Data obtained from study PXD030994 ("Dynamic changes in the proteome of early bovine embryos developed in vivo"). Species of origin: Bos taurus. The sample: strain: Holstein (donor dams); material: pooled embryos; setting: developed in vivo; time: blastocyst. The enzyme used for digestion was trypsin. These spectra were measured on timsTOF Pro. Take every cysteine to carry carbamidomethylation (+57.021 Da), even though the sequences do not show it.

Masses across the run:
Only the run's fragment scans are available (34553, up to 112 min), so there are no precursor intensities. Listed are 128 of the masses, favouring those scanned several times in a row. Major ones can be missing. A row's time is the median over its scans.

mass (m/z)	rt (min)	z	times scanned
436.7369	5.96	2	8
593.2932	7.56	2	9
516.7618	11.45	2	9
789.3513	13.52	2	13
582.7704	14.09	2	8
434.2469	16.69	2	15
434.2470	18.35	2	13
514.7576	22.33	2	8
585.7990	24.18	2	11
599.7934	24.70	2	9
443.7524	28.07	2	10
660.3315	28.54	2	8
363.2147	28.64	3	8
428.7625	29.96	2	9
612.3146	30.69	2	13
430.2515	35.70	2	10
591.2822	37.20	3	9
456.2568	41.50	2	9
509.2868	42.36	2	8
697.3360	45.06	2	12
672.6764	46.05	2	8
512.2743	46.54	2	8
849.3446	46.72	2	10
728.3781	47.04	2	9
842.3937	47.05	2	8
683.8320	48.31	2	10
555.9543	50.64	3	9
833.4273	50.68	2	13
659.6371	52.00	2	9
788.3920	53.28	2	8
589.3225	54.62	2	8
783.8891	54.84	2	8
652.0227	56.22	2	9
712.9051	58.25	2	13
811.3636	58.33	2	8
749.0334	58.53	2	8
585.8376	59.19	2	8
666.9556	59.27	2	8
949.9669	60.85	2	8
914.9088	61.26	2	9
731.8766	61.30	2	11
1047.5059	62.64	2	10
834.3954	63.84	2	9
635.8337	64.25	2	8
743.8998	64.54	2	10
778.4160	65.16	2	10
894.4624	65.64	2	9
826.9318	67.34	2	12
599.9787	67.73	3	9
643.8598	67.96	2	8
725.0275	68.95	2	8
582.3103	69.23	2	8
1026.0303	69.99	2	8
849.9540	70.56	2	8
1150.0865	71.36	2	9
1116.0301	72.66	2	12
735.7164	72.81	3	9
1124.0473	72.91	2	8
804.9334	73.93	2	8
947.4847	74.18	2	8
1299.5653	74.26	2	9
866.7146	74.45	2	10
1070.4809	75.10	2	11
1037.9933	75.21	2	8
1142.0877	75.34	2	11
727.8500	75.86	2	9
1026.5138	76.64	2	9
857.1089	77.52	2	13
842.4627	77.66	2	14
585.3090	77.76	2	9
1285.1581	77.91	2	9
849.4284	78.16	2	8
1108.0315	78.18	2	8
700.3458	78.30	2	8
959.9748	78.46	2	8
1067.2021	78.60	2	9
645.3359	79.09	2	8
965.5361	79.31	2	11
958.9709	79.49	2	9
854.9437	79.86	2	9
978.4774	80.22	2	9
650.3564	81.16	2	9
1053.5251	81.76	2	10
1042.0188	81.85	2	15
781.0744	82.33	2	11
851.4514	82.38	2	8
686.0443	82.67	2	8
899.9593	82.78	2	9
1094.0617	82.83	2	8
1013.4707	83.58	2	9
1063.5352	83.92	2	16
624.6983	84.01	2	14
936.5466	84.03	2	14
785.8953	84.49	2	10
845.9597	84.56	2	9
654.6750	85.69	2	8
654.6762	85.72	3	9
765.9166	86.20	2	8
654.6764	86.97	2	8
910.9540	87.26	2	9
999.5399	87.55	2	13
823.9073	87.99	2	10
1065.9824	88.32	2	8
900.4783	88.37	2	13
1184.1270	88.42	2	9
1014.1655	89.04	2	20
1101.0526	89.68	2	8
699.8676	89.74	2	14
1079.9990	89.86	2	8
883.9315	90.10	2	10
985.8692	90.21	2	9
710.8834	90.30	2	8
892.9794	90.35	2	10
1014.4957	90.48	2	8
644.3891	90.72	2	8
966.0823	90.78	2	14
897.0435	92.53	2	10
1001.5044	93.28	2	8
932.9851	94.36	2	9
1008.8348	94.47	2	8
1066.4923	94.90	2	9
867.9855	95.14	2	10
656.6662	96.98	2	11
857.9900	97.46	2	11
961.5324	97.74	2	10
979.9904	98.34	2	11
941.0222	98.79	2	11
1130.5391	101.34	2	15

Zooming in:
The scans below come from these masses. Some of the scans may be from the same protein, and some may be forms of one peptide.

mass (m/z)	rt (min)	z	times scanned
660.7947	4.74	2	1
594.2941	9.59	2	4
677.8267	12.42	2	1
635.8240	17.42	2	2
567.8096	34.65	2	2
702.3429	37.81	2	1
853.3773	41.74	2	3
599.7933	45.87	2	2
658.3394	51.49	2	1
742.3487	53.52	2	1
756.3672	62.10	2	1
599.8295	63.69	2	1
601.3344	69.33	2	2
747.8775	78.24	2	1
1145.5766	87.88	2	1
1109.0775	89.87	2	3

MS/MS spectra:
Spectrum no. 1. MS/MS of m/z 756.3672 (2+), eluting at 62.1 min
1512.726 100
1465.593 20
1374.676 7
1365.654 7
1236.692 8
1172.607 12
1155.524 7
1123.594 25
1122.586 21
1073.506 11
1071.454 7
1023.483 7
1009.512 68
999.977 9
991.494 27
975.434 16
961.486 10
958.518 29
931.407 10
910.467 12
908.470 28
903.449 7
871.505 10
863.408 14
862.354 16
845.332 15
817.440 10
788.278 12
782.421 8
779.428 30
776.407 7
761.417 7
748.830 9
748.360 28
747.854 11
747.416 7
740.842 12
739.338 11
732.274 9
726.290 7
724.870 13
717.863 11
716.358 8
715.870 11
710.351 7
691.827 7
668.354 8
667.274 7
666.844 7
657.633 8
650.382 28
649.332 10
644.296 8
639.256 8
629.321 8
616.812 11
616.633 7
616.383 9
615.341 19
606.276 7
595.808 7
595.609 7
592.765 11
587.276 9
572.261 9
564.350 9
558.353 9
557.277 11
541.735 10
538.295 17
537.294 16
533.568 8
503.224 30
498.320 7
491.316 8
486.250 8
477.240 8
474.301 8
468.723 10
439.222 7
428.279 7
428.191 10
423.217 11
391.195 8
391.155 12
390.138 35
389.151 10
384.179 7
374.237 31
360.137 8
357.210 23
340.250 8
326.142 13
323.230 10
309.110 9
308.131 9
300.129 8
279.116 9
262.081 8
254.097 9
Ions assigned:
- b2, 262.081
- b3-CH4SO, 326.142
- y3-NH3, 357.210
- int. TEE, 360.137
- y3, 374.237
- b3, 390.138
- int. LYN, 391.195
- b4, 503.224
- y4, 537.294
- y5, 650.382
- prec-NH3++, 747.854
- y6-H2O, 761.417
- y6, 779.428
- b7-NH3, 845.332
- b7, 862.354
- y7, 908.470
- b8, 975.434
- y8-H2O, 991.494
- y8, 1009.512
- y9, 1122.586
- y9 13C, 1123.594
- b11, 1365.654
Likeliest peptide: M[Oxidation]NQLTEELYNLK
P(correct): 99%

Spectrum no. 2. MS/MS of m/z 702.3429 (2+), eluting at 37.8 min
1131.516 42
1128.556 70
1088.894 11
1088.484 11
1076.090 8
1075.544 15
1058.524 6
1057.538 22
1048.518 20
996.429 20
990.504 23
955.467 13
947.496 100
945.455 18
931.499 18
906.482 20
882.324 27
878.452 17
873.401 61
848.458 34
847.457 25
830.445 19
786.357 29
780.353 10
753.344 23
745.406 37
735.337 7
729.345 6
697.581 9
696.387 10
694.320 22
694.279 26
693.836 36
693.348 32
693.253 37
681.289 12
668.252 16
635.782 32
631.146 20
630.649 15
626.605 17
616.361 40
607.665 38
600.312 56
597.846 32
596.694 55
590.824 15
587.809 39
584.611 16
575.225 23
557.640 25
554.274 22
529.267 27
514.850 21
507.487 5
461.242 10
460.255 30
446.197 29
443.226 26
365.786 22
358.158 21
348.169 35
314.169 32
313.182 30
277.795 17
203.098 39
Ions assigned:
- b4-NH3, 443.226
- b4, 460.255
- y5, 529.267
- y6, 600.312
- prec-H2O++, 693.348
- prec-NH3++, 693.836
- y7, 729.345
- y8, 786.357
- y9, 873.401
- b10-NH3, 955.467
- y11, 1057.538
- y12, 1128.556
Likeliest peptide: QFALASGEAPGEAR
P(correct): 99%

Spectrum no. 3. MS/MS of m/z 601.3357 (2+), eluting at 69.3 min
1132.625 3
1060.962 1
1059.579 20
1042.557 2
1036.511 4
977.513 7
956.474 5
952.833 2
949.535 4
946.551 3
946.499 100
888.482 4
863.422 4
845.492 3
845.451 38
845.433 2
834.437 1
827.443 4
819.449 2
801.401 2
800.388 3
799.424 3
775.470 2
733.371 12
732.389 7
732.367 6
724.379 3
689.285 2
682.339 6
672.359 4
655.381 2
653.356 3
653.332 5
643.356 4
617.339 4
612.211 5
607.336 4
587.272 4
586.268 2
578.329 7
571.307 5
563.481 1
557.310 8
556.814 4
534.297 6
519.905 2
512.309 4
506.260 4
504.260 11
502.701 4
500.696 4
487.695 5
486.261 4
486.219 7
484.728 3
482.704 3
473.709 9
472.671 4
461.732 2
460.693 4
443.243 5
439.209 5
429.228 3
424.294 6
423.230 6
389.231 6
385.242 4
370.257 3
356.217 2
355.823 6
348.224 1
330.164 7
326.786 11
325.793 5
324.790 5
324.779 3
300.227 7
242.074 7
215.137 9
Ions assigned:
- int. LT, 215.137
- int. TLD, 330.164
- y3, 389.231
- y7++, 423.230
- int. LTLD, 443.243
- y4, 504.260
- y10-H2O++, 556.814
- y5, 617.339
- y6, 732.367
- y7-H2O, 827.443
- y7, 845.451
- y8, 946.499
- y9-NH3, 1042.557
- y9, 1059.579
Likeliest peptide: AALTLDLDLEK
P(correct): 99%

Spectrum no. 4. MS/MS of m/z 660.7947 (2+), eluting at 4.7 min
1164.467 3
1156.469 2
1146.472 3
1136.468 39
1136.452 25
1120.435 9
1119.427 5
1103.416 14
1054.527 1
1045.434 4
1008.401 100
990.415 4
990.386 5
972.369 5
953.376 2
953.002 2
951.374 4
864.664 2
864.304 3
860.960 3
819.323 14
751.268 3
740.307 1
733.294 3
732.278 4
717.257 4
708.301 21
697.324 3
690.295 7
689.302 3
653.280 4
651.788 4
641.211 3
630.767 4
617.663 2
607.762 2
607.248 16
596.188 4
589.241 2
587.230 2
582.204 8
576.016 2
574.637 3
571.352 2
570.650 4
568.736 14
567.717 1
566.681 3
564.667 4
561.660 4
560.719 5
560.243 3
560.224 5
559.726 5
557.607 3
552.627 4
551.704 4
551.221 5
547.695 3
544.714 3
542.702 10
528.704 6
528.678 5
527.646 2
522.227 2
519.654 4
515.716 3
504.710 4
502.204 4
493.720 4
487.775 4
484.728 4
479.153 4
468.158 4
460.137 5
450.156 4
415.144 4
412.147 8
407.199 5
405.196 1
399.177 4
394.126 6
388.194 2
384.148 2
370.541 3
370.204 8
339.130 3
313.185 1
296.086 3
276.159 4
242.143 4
Ions assigned:
- y2, 276.159
- b3, 313.185
- b4, 370.204
- y3, 405.196
- y4-H2O, 502.204
- y9++, 504.710
- y10-H2O++, 559.726
- y10-NH3++, 560.224
- y10++, 568.736
- y5-H2O, 589.241
- y5, 607.248
- prec-H2O++, 651.788
- y6-H2O, 690.295
- b7-NH3, 697.324
- y6, 708.301
- y7-NH3, 819.323
- y8, 951.374
- y9-H2O, 990.415
- y9, 1008.401
- b10, 1045.434
- y10-NH3, 1119.427
- y10, 1136.468
- b11-H2O, 1156.469
Likeliest peptide: ALQGDQTSDEEK
P(correct): 99%

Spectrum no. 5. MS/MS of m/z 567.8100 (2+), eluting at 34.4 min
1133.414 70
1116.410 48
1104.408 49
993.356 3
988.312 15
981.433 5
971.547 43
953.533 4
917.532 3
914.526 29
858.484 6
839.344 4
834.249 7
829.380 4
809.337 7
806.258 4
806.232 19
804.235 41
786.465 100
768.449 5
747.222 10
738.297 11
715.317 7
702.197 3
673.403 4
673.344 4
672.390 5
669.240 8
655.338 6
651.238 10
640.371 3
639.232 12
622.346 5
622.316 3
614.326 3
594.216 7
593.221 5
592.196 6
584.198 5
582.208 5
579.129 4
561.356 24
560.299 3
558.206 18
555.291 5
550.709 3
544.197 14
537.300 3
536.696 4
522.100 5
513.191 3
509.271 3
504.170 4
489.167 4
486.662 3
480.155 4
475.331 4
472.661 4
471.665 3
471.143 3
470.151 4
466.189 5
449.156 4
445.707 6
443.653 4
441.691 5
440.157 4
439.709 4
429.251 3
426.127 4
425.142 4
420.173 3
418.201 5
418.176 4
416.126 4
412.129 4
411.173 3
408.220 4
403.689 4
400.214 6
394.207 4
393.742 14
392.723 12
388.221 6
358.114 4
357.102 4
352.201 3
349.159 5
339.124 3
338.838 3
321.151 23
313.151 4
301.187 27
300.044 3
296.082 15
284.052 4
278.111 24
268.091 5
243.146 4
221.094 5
Ions assigned:
- b2, 221.094
- b3, 278.111
- int. PQS, 313.151
- y7++, 393.742
- y8++, 429.251
- y5, 561.356
- y6-NH3, 672.390
- y7-H2O, 768.449
- y7, 786.465
- y9, 914.526
- y10-H2O, 953.533
- y10, 971.547
Likeliest peptide: YGGAPQSLTLK
P(correct): 99%

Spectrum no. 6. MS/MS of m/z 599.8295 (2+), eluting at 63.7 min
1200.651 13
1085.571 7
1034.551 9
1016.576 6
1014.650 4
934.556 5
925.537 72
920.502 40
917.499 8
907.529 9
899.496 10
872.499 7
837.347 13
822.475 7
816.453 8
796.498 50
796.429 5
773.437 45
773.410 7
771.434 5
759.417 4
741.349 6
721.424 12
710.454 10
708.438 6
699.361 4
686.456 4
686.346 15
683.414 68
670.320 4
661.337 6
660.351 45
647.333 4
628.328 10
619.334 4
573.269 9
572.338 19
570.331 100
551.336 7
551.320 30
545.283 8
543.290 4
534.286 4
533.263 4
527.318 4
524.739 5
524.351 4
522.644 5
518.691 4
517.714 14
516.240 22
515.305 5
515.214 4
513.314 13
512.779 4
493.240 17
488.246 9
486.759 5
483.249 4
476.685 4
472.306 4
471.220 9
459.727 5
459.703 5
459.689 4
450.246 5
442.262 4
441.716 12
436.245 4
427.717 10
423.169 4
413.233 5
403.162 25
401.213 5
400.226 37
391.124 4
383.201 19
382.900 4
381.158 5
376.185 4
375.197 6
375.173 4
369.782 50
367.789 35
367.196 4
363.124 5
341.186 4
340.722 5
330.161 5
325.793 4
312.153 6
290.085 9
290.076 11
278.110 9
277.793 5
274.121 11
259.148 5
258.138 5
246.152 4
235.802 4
Ions assigned:
- y2, 246.152
- b2, 274.121
- a3, 375.173
- y4-NH3, 383.201
- y4, 400.226
- b3, 403.162
- int. ELLG, 413.233
- a4, 488.246
- y5, 513.314
- b4, 516.240
- y10-H2O++, 534.286
- y10++, 543.290
- y6, 570.331
- y7, 683.414
- b6, 686.346
- y8, 796.498
- y9-H2O, 907.529
- y9, 925.537
- y10, 1085.571
Likeliest peptide: LCELLGLPGAR
P(correct): 99%
Probably mixed in: YNFIADVVEK, 2+, precursor 599.31. Ions: b2 278.110, y6 660.351, y7 773.437, y8 920.502, y9 1034.551

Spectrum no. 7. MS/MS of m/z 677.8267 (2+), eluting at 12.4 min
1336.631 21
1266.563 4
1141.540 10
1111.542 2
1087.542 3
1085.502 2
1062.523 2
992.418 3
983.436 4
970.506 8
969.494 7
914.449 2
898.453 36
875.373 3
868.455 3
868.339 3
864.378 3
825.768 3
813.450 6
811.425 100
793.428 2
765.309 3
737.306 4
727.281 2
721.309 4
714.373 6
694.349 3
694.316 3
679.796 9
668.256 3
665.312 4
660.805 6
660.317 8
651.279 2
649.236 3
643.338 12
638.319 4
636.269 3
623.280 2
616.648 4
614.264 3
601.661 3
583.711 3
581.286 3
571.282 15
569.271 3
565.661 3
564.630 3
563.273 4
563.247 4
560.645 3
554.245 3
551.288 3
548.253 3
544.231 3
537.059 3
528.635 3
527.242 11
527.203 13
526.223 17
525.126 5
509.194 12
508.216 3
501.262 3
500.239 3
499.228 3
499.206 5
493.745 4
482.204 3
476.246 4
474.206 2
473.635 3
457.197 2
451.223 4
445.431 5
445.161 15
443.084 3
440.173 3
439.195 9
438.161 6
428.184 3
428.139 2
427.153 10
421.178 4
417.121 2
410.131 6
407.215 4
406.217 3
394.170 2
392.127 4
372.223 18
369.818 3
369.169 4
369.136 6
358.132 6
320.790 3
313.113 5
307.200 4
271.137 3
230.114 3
Ions assigned:
- b3, 271.137
- int. NGDA, 358.132
- b4-NH3, 369.136
- y4, 372.223
- y9++, 406.217
- b5-H2O, 439.195
- b5-NH3, 440.173
- b5, 457.197
- y11-H2O++, 476.246
- y5, 501.262
- b6-H2O, 526.223
- b6-NH3, 527.203
- b6, 544.231
- y13++, 571.282
- b7-H2O, 623.280
- y7, 643.338
- b8-H2O, 694.316
- y8, 714.373
- y9-H2O, 793.428
- y9, 811.425
- y10, 898.453
- y11, 969.494
- b11, 983.436
- y13, 1141.540
Likeliest peptide: VNGDASPAAAEPGAK
P(correct): 99%

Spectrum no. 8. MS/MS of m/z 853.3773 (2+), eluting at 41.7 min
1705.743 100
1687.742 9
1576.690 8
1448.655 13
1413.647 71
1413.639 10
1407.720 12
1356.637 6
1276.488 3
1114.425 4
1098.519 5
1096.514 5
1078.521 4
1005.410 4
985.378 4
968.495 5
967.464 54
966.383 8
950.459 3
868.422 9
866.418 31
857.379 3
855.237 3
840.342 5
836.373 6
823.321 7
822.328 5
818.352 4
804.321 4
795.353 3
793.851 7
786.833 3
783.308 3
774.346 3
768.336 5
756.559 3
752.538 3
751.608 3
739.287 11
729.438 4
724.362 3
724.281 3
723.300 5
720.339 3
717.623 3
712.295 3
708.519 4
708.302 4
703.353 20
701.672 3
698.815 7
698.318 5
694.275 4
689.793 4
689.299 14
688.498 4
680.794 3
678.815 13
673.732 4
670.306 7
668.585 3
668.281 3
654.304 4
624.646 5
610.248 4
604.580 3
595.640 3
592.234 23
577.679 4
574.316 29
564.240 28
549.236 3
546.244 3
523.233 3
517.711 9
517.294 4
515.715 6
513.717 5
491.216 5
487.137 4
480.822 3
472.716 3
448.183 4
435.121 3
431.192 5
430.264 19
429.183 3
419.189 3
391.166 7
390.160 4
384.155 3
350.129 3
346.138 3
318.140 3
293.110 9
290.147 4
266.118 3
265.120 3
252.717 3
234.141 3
Ions assigned:
- y2, 234.141
- a2, 265.120
- b2, 293.110
- int. YGP, 318.140
- b3, 350.129
- int. PYE, 390.160
- b4-H2O, 429.183
- y4, 430.264
- y5, 517.294
- y6, 574.316
- b5-H2O, 592.234
- b5, 610.248
- y12-NH3++, 670.306
- y12++, 678.815
- y13-H2O++, 698.318
- y13-NH3++, 698.815
- y7, 703.353
- b6, 739.287
- int. PYETYE, 783.308
- b7-H2O, 822.328
- b7, 840.342
- y8, 866.418
- y9-NH3, 950.459
- y9, 967.464
- b8-H2O, 985.378
- y10-H2O, 1078.521
- y10, 1096.514
- b9-H2O, 1114.425
- b11, 1276.488
- y12, 1356.637
- y13, 1413.647
- y14, 1576.690
- prec, 1705.743
Likeliest peptide: EYGPYETYEGSPVSK
P(correct): 99%

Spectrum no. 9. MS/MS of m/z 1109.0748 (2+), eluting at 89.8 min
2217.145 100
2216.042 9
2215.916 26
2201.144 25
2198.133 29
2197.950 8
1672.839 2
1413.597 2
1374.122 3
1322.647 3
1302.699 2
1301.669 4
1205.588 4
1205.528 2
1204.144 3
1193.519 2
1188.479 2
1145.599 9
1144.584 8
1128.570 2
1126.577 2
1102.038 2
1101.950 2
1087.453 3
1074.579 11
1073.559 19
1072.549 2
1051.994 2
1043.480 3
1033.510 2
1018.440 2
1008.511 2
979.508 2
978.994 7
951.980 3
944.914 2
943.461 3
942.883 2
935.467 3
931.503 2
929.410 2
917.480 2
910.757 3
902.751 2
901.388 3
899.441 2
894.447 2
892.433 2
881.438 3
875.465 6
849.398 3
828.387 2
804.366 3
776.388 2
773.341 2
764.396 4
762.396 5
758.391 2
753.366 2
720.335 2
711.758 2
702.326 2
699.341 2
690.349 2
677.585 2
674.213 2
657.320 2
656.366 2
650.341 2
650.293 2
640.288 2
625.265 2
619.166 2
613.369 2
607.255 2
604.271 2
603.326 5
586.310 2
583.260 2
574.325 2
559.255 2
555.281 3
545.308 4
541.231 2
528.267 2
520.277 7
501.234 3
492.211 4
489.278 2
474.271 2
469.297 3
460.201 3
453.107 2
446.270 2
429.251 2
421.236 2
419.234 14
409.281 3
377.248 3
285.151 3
Ions assigned:
- y3, 419.234
- a4, 446.270
- b4, 474.271
- y4, 520.277
- b5-NH3, 528.267
- b5, 545.308
- b7-H2O, 699.341
- y6, 762.396
- a8, 776.388
- b8, 804.366
- y7, 875.465
- b9-H2O, 899.441
- b9, 917.480
- y18++, 978.994
- y9, 1073.559
- b11-H2O, 1126.577
- b11, 1144.584
- y15, 1672.839
- prec, 2217.145
Likeliest peptide: LFNVAGDSLNLPTLNQTPFR
P(correct): 90%

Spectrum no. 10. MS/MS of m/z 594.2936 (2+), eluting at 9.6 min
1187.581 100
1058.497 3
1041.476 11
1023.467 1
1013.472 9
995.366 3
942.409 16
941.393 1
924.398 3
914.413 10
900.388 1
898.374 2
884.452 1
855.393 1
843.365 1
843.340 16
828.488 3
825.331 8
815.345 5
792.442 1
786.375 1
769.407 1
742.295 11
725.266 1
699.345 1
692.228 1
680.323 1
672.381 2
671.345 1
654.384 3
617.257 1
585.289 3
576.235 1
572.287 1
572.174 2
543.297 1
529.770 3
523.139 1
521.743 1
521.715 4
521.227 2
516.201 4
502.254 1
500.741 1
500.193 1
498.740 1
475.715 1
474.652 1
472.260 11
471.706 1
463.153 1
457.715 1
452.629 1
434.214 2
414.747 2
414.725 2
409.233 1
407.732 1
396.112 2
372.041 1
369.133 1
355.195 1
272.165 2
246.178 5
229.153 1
Ions assigned:
- y2-NH3, 229.153
- y2, 246.178
- y7++, 414.747
- b8++, 471.706
- y8++, 472.260
- b4, 516.201
- y9++, 529.770
- prec-H2O++, 585.289
- y6, 672.381
- b6-NH3, 725.266
- b6, 742.295
- a7, 815.345
- b7-H2O, 825.331
- y7, 828.488
- b7, 843.340
- a8, 914.413
- b8-H2O, 924.398
- b8, 942.409
- b9-H2O, 1023.467
- b9, 1041.476
- prec, 1187.581
Likeliest peptide: EDDRPETVVK
P(correct): 99%

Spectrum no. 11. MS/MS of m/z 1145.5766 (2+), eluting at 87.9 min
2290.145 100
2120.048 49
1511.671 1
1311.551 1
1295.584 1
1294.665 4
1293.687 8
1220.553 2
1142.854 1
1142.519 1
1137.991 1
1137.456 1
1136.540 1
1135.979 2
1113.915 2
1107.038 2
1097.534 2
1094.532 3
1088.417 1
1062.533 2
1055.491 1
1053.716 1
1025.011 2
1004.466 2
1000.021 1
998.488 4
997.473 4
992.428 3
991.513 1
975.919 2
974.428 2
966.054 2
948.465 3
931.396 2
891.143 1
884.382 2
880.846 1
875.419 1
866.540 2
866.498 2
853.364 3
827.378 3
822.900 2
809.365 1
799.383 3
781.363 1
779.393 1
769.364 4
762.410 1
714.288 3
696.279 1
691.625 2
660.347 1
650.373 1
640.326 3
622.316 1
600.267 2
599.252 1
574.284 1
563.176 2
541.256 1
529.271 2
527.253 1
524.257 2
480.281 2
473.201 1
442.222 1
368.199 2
Ions assigned:
- y4, 480.281
- b6, 541.256
- b7-H2O, 622.316
- b7, 640.326
- b8, 769.364
- y8, 866.498
- b9, 884.382
- b10, 997.473
- b11, 1094.532
- y12, 1293.687
- y20, 2120.048
- prec, 2290.145
Likeliest peptide: AVPTGDVEDLPCGLVLSSIGYK
P(correct): 90%

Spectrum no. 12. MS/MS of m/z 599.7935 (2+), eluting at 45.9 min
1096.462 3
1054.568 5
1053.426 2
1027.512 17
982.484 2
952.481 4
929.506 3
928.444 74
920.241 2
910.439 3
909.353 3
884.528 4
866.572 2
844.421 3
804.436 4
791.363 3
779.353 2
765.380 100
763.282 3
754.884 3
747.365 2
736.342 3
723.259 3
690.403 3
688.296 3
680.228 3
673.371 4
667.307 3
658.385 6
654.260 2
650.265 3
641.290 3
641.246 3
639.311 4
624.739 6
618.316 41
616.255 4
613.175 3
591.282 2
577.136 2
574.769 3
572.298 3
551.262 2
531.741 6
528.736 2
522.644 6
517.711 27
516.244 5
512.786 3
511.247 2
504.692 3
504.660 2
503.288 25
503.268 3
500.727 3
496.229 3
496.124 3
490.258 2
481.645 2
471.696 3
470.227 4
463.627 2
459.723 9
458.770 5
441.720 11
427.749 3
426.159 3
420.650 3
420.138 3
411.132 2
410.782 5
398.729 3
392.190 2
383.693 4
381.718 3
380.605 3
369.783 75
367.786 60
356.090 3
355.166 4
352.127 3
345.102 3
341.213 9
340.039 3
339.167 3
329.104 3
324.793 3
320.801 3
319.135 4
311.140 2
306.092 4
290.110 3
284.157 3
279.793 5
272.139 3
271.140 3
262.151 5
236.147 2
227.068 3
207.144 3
Ions assigned:
- y2, 262.151
- b3, 271.140
- int. YFD, 426.159
- y4, 503.288
- prec-NH3++, 591.282
- y5, 618.316
- y6-H2O, 747.365
- y6, 765.380
- b7-H2O, 791.363
- y7-H2O, 910.439
- y7, 928.444
- y8, 1027.512
Likeliest peptide: GNVYFDLQSR
P(correct): 99%

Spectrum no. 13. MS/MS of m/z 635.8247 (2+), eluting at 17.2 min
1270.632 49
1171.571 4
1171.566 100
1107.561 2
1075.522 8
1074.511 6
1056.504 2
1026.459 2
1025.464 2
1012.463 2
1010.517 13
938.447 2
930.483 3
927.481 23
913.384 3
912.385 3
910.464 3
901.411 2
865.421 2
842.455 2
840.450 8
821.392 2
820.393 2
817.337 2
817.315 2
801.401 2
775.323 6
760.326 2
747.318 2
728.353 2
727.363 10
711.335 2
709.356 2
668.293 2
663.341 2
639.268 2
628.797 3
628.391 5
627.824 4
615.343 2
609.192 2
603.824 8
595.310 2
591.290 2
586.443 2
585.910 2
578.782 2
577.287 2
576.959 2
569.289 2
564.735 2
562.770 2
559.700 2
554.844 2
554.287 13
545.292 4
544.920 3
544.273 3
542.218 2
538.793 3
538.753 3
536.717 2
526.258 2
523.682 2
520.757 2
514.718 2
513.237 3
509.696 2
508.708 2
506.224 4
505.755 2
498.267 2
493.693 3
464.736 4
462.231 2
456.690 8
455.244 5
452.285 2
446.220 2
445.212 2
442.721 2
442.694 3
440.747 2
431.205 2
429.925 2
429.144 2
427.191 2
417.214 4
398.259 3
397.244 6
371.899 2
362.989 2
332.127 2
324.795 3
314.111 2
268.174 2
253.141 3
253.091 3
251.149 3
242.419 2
Ions assigned:
- y3, 397.244
- y8-H2O++, 455.244
- b9++, 506.224
- b5-H2O, 526.258
- b5, 544.273
- b10++, 562.770
- y10-H2O++, 577.287
- y5-H2O, 595.310
- prec-CH4SO++, 603.824
- y6-H2O, 709.356
- y6, 727.363
- y7, 840.450
- y8-NH3, 910.464
- y8, 927.481
- y9-CH4SO, 1010.517
- y9-H2O, 1056.504
- y9, 1074.511
- y9 13C, 1075.522
- y10-CH4SO, 1107.561
- y10, 1171.571
- prec, 1270.632
Likeliest peptide: VPM[Oxidation]SLNSEHLK
P(correct): 99%

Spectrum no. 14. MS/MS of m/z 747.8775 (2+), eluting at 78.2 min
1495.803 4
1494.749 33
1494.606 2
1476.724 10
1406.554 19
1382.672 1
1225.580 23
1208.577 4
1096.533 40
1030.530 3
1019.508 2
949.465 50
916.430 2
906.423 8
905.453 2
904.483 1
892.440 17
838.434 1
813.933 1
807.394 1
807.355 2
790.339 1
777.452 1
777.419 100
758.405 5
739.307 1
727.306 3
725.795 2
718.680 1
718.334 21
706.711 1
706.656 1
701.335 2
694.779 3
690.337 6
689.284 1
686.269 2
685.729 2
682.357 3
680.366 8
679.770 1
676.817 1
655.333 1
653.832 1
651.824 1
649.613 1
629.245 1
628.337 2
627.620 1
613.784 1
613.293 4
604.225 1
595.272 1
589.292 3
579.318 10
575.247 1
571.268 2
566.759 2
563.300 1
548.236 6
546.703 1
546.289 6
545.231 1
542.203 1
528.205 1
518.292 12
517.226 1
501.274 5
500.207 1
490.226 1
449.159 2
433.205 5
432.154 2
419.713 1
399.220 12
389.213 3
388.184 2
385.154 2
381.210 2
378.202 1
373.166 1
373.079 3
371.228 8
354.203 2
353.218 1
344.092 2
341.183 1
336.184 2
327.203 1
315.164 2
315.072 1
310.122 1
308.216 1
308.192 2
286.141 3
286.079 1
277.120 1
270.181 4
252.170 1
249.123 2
Ions assigned:
- b3-H2O, 252.170
- b3, 270.181
- a4, 371.228
- b4-H2O, 381.210
- y7++, 389.213
- b4, 399.220
- int. GVEF, 433.205
- a5, 518.292
- b5, 546.289
- y5, 579.318
- y11++, 613.293
- y6, 680.366
- a7, 690.337
- b7, 718.334
- y7, 777.419
- y8, 892.440
- b9, 916.430
- y9, 949.465
- y10, 1096.533
- y11, 1225.580
- prec, 1494.749
Likeliest peptide: LGVEFGDPTGSLFR
P(correct): 99%

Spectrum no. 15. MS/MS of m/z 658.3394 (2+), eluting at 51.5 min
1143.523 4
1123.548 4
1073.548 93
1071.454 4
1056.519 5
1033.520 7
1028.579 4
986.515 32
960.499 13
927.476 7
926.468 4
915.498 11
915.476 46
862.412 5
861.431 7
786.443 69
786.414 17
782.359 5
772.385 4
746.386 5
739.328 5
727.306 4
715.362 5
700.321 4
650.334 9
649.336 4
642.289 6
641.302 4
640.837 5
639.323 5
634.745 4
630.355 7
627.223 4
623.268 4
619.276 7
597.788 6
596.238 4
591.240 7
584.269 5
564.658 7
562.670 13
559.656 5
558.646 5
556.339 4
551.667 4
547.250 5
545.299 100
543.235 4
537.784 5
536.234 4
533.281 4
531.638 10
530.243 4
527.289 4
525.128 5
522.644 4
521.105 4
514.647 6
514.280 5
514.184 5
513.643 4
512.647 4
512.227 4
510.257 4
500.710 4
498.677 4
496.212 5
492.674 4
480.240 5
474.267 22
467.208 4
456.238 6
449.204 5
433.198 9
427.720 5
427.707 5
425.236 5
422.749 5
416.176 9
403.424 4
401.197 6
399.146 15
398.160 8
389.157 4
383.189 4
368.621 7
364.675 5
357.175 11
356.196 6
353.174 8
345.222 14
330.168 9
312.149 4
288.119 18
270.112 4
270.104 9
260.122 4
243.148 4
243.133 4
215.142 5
Ions assigned:
- a2, 215.142
- b2, 243.133
- int. ESA, 288.119
- b3-H2O, 312.149
- b3, 330.168
- y3, 345.222
- b4-H2O, 383.189
- b4, 401.197
- int. SAEQ, 416.176
- y4, 474.267
- b5-H2O, 512.227
- y5-H2O, 527.289
- b5, 530.243
- y5, 545.299
- prec-H2O++, 649.336
- y7, 786.443
- y8, 915.498
- y9, 986.515
- y10-NH3, 1056.519
- y10, 1073.548
- b11-H2O, 1123.548
Likeliest peptide: LESAEQLAEAVR
P(correct): 99%

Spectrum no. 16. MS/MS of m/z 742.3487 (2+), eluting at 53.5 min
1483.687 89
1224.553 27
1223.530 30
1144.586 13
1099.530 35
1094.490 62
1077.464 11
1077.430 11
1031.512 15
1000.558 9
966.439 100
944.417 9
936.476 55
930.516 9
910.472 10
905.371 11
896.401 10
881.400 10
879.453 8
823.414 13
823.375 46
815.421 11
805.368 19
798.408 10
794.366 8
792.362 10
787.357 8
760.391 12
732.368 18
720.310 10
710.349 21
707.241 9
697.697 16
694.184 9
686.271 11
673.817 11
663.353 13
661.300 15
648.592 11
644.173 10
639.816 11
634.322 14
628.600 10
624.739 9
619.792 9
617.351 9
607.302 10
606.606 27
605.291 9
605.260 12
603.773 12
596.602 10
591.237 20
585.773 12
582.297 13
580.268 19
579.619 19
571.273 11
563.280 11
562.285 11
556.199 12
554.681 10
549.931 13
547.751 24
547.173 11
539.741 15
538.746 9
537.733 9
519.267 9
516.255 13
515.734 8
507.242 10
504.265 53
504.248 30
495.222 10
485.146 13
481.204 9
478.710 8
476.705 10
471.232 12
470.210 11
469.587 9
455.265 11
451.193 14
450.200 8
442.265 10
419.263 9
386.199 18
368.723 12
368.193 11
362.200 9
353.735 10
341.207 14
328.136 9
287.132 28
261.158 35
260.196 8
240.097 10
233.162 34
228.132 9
Ions assigned:
- a2, 233.162
- y2, 260.196
- b2, 261.158
- a3, 362.200
- y4, 504.265
- y9-H2O++, 538.746
- y9++, 547.751
- b5, 605.291
- y5, 617.351
- prec-CH4SO++, 710.349
- y6, 732.368
- y8, 966.439
- y9-NH3, 1077.464
- y9, 1094.490
- y10, 1223.530
- prec, 1483.687
Likeliest peptide: FLEQSM[Oxidation]DIEDLK
P(correct): 99%

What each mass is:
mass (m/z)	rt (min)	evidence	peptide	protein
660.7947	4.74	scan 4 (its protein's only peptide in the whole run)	ALQGDQTSDEEK	SLIRP (rests on one peptide)
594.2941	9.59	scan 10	EDDRPETVVK	AK3
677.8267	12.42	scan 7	VNGDASPAAAEPGAK	MARCKS
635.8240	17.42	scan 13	VPM[Oxidation]SLNSEHLK	BPIFB1
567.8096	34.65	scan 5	YGGAPQSLTLK	AP2A2
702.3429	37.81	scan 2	QFALASGEAPGEAR	CARS2
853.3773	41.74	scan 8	EYGPYETYEGSPVSK	RRM1
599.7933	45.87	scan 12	GNVYFDLQSR	CARS2
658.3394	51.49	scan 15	LESAEQLAEAVR	METTL13
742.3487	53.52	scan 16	FLEQSM[Oxidation]DIEDLK	KIF4A
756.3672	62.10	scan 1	M[Oxidation]NQLTEELYNLK	AKAP9
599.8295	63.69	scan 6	LCELLGLPGAR	LIPT2
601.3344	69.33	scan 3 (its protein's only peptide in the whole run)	AALTLDLDLEK	SLC29A2 (rests on one peptide)
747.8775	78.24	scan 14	LGVEFGDPTGSLFR	PDE12
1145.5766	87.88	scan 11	AVPTGDVEDLPCGLVLSSIGYK	FDXR
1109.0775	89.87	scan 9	LFNVAGDSLNLPTLNQTPFR	BPIFB1

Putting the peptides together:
- Scans 2 and 12: 2 peptides of Cysteine--tRNA ligase, mitochondrial (CARS2, Q2KIF8). These scans cover residues 183-192 and 491-504 of its 555 residues.
- Scans 9 and 13: 2 peptides of BPI fold-containing family B member 1 (BPIFB1, Q8SPF8). These scans cover residues 219-229 and 260-279 of its 473 residues.